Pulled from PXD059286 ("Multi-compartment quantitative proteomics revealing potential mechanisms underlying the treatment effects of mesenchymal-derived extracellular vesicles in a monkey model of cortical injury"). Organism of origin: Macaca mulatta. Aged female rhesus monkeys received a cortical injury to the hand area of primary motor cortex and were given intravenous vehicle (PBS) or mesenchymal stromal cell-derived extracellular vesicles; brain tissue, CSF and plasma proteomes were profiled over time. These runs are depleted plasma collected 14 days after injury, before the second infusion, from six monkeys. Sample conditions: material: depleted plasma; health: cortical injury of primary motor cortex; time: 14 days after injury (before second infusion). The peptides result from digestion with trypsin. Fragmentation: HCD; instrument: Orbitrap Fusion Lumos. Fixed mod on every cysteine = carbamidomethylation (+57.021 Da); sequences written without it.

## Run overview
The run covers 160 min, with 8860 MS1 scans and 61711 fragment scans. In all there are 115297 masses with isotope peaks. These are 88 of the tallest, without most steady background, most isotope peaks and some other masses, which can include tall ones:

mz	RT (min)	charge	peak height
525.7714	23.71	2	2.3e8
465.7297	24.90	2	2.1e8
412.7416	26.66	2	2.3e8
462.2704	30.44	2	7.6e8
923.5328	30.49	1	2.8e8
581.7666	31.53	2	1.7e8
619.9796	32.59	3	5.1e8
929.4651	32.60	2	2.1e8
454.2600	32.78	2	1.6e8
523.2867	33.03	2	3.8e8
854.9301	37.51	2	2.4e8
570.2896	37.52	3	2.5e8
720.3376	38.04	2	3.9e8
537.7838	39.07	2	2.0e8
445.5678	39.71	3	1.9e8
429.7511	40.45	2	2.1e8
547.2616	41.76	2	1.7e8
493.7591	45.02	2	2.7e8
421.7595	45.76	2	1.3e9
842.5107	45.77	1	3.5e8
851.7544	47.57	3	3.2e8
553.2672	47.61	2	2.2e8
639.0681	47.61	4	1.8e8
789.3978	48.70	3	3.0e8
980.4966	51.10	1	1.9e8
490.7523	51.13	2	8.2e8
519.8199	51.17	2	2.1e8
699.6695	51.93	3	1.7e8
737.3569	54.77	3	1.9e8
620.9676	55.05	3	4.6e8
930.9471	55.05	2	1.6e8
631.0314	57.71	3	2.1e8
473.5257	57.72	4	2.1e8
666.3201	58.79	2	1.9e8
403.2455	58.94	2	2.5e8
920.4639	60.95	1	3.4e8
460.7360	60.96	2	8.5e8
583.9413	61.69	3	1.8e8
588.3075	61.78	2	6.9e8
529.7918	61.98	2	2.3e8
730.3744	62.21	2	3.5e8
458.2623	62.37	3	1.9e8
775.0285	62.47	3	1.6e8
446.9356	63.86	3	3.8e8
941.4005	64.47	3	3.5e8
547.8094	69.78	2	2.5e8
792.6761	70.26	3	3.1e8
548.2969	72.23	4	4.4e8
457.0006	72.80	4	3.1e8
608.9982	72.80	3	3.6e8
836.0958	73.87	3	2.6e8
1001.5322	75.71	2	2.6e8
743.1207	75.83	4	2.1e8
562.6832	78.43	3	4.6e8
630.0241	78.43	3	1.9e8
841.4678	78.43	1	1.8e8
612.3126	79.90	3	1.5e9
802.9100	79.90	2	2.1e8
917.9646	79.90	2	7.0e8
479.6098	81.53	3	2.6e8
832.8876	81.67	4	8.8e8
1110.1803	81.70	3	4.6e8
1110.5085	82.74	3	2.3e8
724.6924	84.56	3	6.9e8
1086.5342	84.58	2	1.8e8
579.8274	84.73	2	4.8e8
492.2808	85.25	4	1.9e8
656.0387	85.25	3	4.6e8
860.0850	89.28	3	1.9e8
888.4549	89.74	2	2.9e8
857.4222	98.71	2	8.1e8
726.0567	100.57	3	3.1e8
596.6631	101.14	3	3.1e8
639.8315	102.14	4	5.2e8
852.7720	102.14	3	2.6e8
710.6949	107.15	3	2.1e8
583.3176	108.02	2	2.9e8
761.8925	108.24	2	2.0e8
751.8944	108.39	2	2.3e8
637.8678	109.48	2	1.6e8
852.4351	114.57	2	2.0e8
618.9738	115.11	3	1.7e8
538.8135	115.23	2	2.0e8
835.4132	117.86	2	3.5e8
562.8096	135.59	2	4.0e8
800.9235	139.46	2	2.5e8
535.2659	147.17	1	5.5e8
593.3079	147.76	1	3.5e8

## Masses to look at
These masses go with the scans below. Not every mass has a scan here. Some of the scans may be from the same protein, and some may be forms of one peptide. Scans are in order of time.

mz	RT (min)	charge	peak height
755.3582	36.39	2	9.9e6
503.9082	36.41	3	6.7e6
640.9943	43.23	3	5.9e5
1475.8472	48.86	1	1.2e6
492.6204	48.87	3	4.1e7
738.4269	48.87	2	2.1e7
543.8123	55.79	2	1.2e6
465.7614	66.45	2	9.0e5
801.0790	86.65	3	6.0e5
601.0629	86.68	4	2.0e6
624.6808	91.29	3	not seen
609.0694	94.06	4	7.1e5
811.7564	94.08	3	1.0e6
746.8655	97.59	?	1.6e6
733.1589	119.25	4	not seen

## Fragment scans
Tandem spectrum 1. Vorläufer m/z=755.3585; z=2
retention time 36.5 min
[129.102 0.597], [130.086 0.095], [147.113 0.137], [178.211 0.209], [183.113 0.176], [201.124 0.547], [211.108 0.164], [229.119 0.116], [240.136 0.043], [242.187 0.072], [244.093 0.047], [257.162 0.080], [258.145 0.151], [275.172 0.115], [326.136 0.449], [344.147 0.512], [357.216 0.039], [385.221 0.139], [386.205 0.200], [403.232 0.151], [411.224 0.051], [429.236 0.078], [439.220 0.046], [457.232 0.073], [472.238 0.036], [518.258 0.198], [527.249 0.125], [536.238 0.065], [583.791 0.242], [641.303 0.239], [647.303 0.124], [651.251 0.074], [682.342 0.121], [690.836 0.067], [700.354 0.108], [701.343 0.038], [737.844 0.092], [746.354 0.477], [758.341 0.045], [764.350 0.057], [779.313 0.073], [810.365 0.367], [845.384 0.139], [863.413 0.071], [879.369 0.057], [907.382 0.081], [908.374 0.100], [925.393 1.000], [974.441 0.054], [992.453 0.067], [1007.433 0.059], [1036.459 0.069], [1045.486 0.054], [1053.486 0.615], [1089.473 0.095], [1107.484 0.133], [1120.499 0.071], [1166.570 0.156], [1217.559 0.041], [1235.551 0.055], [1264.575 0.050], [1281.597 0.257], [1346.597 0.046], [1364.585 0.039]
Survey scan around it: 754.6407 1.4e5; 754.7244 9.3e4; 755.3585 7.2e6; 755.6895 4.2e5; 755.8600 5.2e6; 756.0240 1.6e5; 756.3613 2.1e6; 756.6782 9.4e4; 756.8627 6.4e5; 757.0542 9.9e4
Peptide call: EVDLKDYEDQQK
Confidence: very strong, 99%
Assignments: 129.10 [y1-H2O], 130.09 [y1-NH3], 147.11 [y1], 201.12 [a2], 211.11 [b2-H2O], 229.12 [b2], 242.19 [int LK], 244.09 [int DQ], 257.16 [y2-H2O], 258.15 [y2-NH3], 275.17 [y2], 326.14 [b3-H2O], 344.15 [b3], 357.22 [int DLK], 385.22 [y3-H2O], 386.21 [y3-NH3], 403.23 [y3], 429.24 [a4], 439.22 [b4-H2O], 457.23 [b4], 472.24 [int DLKD], 518.26 [y4], 527.25 [y8^2+], 536.24 [int KDYE], 583.79 [y9^2+], 641.30 [y10^2+], 647.30 [y5], 682.34 [b6-H2O], 690.84 [y11^2+], 700.35 [b6], 746.35 [precursor-H2O^2+], 810.37 [y6], 863.41 [b7], 907.38 [y7-H2O], 908.37 [y7-NH3], 925.39 [y7], 974.44 [b8-H2O], 992.45 [b8], 1036.46 [y8-NH3], 1053.49 [y8], 1089.47 [b9-H2O], 1107.48 [b9], 1166.57 [y9], 1235.55 [b10], 1264.58 [y10-NH3], 1281.60 [y10]

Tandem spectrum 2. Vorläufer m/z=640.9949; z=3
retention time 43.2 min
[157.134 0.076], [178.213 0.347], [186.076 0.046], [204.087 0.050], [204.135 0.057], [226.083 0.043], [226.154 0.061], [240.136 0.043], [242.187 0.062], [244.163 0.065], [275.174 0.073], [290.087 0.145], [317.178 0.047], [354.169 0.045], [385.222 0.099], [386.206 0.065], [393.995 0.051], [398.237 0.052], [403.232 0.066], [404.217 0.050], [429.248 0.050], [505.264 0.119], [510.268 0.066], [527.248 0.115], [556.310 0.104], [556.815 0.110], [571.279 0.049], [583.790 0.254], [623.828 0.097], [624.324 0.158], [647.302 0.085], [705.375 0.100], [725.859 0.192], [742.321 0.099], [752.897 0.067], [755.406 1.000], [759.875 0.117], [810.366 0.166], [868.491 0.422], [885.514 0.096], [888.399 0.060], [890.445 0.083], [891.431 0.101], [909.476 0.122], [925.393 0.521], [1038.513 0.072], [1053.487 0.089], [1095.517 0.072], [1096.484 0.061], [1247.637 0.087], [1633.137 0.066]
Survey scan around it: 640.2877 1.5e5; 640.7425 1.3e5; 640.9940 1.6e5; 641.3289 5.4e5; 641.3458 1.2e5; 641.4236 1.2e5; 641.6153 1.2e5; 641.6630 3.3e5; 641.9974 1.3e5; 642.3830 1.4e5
Compared with scan 1, this peptide measures about 411.26 Da heavier. Shared peaks include that scan's y2, y3, y5, y6, y7, y8, y8^2+ and y9^2+. Shifted by that mass: scan 1's b3 to 755.41 (b7 here), b4 to 868.49 (b8 here).
Peptide call: ALAREVDLKDYEDQQK
Confidence: strong, 90%
Assignments: 157.13 [a2], 242.19 [int LK], 275.17 [y2], 385.22 [y3-H2O], 386.21 [y3-NH3], 403.23 [y3], 527.25 [y8^2+], 556.31 [b10^2+], 556.82 [b10^2+ isotope], 583.79 [y9^2+], 647.30 [y5], 755.41 [b7], 759.88 [b13^2+], 810.37 [y6], 868.49 [b8], 925.39 [y7], 1053.49 [y8]

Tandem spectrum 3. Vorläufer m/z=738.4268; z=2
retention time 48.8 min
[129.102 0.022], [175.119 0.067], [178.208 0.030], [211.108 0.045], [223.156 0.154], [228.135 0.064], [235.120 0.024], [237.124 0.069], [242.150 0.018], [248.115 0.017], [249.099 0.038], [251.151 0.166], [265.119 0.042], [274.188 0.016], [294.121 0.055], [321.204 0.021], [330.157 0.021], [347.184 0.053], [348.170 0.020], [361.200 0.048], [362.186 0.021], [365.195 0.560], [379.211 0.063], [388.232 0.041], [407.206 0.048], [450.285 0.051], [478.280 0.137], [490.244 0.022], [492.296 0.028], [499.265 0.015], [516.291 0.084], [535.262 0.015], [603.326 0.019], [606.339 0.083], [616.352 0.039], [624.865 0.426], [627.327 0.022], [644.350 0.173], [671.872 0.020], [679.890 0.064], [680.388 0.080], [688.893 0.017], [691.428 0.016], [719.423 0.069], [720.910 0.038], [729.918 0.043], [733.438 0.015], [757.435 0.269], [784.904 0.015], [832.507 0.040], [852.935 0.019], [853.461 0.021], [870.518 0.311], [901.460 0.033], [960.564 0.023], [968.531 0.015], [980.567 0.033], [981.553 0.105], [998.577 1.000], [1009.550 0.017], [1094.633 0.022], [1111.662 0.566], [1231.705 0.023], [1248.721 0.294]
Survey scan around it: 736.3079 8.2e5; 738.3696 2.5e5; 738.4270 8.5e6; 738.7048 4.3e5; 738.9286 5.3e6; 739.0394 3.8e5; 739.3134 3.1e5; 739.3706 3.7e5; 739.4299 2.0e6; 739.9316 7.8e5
Peptide call: VQHIQLLQQNVR
Confidence: very strong, 99%
Assignments: 175.12 [y1], 211.11 [b2-NH3], 223.16 [int HI-CO], 228.14 [b2], 242.15 [int IQ], 251.15 [int HI], 274.19 [y2], 347.18 [b3-H2O], 348.17 [b3-NH3], 365.20 [b3], 379.21 [int QHI], 388.23 [y3], 450.29 [a4], 478.28 [b4], 492.30 [int HIQL], 499.27 [y4-NH3], 516.29 [y4], 606.34 [b5], 616.35 [y10-NH3^2+], 624.87 [y10^2+], 627.33 [y5-NH3], 644.35 [y5], 680.39 [y11-NH3^2+], 688.89 [y11^2+], 691.43 [a6], 719.42 [b6], 729.92 [precursor-NH3^2+], 757.44 [y6], 832.51 [b7], 870.52 [y7], 960.56 [b8], 981.55 [y8-NH3], 998.58 [y8], 1094.63 [y9-NH3], 1111.66 [y9], 1231.71 [y10-NH3], 1248.72 [y10]

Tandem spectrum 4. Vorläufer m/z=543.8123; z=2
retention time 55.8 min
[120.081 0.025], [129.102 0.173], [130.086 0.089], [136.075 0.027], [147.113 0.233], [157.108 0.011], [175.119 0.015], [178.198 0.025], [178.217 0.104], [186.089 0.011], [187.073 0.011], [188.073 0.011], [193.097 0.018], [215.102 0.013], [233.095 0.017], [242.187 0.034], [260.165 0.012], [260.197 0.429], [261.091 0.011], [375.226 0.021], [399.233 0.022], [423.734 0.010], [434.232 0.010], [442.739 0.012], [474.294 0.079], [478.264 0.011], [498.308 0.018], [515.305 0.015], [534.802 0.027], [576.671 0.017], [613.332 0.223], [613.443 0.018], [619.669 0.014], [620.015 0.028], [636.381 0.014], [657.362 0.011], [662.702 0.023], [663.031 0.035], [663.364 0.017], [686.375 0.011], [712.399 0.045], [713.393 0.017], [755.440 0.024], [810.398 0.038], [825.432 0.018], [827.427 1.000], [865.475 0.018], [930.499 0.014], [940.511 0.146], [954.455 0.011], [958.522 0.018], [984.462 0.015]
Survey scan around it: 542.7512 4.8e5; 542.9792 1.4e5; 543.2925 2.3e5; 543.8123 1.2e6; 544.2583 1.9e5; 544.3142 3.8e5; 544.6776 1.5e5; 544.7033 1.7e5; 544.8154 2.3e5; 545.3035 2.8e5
Peptide call: RLEVDVDIK
Confidence: very strong, 99%
Assignments: 129.10 [y1-H2O], 130.09 [y1-NH3], 147.11 [y1], 215.10 [int VD], 242.19 [y2-H2O], 260.20 [y2], 375.23 [y3], 399.23 [b3], 474.29 [y4], 498.31 [b4], 534.80 [precursor-H2O^2+], 613.33 [b5], 712.40 [b6], 810.40 [b7-NH3], 827.43 [b7], 940.51 [b8]

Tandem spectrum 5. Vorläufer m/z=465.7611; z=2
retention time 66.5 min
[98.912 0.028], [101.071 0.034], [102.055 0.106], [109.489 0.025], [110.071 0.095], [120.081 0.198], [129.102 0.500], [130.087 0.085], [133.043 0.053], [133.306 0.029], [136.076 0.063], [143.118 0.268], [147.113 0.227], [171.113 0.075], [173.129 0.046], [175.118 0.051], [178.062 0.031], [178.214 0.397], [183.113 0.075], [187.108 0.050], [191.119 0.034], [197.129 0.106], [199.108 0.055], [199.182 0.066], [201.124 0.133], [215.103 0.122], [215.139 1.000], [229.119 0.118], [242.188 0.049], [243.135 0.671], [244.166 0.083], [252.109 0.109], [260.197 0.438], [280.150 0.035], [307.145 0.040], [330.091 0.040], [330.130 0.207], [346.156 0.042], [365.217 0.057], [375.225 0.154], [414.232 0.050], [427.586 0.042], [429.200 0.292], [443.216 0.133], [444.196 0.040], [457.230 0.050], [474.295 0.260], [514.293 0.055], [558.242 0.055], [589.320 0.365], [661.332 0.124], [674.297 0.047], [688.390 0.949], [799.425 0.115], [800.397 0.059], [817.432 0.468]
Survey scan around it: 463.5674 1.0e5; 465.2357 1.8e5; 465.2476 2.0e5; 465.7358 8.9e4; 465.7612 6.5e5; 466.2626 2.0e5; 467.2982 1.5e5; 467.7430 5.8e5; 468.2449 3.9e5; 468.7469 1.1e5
Compared with scan 4, the neutral mass is about 156.10 Da lighter. Shared peaks include that scan's y1, y2, y3 and y4. Moved by the same mass: scan 4's b3 to 243.14 (b2 here), b5 to 457.23 (b4 here).
Peptide call: LEVDVDIK
Confidence: very strong, 99%
Assignments: 102.06 [imm. E], 129.10 [y1-H2O], 130.09 [y1-NH3], 147.11 [y1], 187.11 [int VD-CO], 201.12 [int EV-CO], 215.10 [int VD], 215.14 [a2], 229.12 [int EV], 242.19 [y2-H2O], 243.14 [b2], 260.20 [y2], 330.13 [int DVD], 375.23 [y3], 429.20 [int VDVD], 443.22 [int EVDV], 457.23 [b4], 474.30 [y4], 589.32 [y5], 688.39 [y6], 799.43 [y7-H2O], 817.43 [y7]

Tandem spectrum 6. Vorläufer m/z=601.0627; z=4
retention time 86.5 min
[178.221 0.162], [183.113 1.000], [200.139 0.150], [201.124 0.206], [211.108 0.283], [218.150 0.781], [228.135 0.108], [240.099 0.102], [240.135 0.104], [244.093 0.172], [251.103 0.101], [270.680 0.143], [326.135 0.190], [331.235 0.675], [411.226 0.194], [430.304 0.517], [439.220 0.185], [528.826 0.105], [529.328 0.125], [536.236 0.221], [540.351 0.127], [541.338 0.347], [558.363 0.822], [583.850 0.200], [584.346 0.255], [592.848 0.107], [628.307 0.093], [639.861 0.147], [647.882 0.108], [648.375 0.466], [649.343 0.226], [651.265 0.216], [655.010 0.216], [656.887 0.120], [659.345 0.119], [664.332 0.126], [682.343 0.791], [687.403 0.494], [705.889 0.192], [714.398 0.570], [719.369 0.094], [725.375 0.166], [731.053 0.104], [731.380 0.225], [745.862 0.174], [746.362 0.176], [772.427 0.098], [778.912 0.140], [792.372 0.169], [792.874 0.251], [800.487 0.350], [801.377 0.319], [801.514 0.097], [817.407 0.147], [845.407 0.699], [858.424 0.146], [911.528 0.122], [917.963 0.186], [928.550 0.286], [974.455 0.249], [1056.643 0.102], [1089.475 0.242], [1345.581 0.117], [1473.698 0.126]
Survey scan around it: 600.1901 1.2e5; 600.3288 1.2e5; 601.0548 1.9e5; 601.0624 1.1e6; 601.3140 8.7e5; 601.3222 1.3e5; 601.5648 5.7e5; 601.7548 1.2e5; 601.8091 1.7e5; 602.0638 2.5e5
Peptide call: (-18.01)-EVDLKDYEDQQKQLEQVIAK
Confidence: moderate, 70%
Assignments: 183.11 [a2], 200.14 [y2-H2O], 201.12 [y2-NH3], 211.11 [b2], 218.15 [y2], 228.14 [int QV], 244.09 [int DQ], 326.14 [b3], 331.24 [y3], 411.23 [a4], 430.30 [y4], 439.22 [b4], 528.83 [y9^2+], 529.33 [y9^2+ isotope], 536.24 [b9-H2O^2+], 541.34 [y5-NH3], 558.36 [y5], 583.85 [y10-H2O^2+], 584.35 [y10-NH3^2+], 592.85 [y10^2+], 647.88 [y11-H2O^2+], 648.38 [y11-NH3^2+], 655.01 [y16^3+], 656.89 [y11^2+], 664.33 [b6-H2O], 682.34 [b6], 687.40 [y6], 705.89 [y12-NH3^2+], 714.40 [y12^2+], 731.05 [y18^3+], 778.91 [y13^2+], 792.37 [b13-H2O^2+], 792.87 [b13-H2O^2+ isotope], 800.49 [y7], 801.38 [b13^2+], 817.41 [a7], 845.41 [b7], 911.53 [y8-NH3], 917.96 [y15^2+], 928.55 [y8], 974.46 [b8], 1056.64 [y9], 1089.48 [b9], 1345.58 [b11], 1473.70 [b12]

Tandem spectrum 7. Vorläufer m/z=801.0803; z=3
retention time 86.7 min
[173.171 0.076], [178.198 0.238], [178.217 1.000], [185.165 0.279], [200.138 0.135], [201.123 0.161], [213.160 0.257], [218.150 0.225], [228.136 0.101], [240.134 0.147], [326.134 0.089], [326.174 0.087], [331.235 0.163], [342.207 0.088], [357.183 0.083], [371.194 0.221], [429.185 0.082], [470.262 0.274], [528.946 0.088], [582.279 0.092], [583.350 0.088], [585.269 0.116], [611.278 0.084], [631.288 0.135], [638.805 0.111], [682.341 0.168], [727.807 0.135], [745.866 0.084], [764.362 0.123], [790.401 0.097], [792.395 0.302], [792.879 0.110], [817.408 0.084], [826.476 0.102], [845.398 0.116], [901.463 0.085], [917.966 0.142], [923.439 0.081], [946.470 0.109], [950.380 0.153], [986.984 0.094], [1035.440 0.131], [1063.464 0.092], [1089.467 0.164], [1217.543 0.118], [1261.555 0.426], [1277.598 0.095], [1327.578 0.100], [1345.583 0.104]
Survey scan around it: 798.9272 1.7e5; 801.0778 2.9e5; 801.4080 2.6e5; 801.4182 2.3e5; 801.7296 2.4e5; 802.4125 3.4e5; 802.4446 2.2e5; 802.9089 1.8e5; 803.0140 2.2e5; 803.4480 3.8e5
Peptide call: (-18.01)-EVDLKDYEDQQKQLEQVIAK
Confidence: very weak, 35%
Assignments: 200.14 [y2-H2O], 201.12 [y2-NH3], 218.15 [y2], 326.13 [b3], 331.24 [y3], 371.19 [int QLE], 470.26 [int LEQV], 682.34 [b6], 817.41 [a7], 845.40 [b7], 917.97 [y15^2+], 1089.47 [b9], 1217.54 [b10], 1327.58 [b11-H2O], 1345.58 [b11]

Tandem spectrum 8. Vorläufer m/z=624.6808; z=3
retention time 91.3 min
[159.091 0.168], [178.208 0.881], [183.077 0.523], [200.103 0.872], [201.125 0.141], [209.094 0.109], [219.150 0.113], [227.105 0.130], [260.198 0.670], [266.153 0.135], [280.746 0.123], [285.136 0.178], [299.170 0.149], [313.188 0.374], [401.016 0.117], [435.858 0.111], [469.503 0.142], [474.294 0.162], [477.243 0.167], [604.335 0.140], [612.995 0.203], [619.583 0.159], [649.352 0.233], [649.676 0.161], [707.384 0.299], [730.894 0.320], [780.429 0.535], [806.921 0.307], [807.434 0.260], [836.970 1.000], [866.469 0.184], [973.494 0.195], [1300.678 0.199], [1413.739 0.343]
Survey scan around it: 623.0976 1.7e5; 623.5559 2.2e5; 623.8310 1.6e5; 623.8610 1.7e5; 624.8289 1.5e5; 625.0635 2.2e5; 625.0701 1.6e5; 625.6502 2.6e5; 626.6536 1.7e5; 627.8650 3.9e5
Peptide call: AQLVDMKRLEVDVDIK
Confidence: strong, 90%
Assignments: 183.08 [b2-NH3], 200.10 [b2], 260.20 [y2], 313.19 [b3], 474.29 [y4], 730.89 [y12^2+], 780.43 [y13^2+], 806.92 [b14^2+], 836.97 [y14^2+]

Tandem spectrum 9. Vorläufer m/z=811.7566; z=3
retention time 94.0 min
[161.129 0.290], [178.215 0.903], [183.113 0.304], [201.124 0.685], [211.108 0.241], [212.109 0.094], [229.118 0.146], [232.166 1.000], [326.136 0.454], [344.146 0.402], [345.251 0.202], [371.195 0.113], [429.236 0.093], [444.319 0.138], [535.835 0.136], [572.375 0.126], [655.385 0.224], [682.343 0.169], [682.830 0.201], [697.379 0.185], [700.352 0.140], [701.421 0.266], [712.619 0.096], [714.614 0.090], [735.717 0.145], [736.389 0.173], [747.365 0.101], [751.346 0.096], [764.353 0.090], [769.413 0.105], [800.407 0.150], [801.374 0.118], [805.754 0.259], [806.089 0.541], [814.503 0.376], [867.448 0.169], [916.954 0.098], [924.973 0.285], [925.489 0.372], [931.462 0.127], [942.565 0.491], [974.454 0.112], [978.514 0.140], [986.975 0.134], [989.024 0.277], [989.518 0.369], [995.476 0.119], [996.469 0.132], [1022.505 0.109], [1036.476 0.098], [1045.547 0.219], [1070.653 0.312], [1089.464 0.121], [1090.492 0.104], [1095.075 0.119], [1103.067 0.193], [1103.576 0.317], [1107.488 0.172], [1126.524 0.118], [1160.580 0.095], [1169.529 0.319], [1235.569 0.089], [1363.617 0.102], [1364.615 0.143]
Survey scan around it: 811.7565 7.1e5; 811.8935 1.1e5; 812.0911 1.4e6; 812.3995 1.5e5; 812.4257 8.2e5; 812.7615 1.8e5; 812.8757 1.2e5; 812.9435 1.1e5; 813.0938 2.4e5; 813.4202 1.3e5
Peptide call: no confident match

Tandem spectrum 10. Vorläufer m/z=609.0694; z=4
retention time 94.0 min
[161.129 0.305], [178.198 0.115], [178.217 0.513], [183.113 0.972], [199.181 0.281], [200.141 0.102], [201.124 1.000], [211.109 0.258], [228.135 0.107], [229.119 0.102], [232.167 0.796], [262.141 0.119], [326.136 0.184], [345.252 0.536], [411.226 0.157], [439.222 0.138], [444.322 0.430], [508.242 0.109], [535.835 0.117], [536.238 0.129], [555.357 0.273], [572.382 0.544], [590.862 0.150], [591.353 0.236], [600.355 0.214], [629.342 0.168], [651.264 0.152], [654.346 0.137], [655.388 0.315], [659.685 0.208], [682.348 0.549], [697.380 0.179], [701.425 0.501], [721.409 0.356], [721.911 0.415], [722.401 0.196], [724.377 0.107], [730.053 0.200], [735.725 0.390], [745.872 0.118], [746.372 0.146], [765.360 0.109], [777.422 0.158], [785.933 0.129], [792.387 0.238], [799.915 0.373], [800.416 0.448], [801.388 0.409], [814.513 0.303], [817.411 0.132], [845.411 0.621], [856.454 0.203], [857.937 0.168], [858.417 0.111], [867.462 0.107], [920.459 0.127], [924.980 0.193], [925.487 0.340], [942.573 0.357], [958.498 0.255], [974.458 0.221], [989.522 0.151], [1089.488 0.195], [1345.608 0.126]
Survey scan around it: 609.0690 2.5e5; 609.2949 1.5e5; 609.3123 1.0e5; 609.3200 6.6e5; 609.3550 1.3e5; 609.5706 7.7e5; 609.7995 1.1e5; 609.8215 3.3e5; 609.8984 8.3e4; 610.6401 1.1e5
Peptide call: unidentified

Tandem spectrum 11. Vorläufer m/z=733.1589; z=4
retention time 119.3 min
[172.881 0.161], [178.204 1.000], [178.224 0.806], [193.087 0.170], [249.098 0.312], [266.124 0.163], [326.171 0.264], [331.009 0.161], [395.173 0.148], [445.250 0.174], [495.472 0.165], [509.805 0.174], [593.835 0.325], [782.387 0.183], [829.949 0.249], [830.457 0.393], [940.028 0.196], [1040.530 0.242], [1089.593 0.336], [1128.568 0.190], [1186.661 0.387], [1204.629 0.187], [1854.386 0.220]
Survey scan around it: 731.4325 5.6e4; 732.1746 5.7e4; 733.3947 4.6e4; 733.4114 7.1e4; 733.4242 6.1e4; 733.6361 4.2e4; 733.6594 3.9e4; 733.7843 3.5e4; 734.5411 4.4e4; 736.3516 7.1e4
Peptide call: QHLPLIKMNPVPDLFPPNFKSQLQK
Confidence: weak, 60%
Assignments: 249.10 [b2-NH3], 266.12 [b2], 326.17 [int PDL], 445.25 [y11^3+], 593.84 [y10^2+], 829.95 [y14^2+], 830.46 [y14^2+ isotope], 1089.59 [y9], 1186.66 [y10]

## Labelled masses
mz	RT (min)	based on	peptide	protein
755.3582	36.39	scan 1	EVDLKDYEDQQK	FGA
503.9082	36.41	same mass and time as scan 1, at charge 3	EVDLKDYEDQQK	FGA
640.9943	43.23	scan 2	ALAREVDLKDYEDQQK	FGA
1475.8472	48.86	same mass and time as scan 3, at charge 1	VQHIQLLQQNVR	FGA
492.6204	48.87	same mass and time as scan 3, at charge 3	VQHIQLLQQNVR	FGA
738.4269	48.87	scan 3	VQHIQLLQQNVR	FGA
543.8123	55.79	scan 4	RLEVDVDIK	FGA
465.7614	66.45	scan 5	LEVDVDIK	FGA
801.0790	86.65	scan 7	(-18.01)-EVDLKDYEDQQKQLEQVIAK (only a guess)	FGA, if the peptide is right
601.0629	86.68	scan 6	(-18.01)-EVDLKDYEDQQKQLEQVIAK (uncertain)	FGA, if the peptide is right
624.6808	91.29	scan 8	AQLVDMKRLEVDVDIK	FGA
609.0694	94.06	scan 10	unassigned	-
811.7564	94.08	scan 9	unassigned	-
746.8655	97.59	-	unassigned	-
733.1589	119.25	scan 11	QHLPLIKMNPVPDLFPPNFKSQLQK (uncertain)	FGA, if the peptide is right

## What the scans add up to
- Scans 1, 2, 3, 4, 5 and 8: 6 peptides of Fibrinogen alpha chain (FGA, F6UZ60). These scans cover residues 176-203 and 214-229 of its 928 residues. Scans 6, 7 and 11 may belong here too.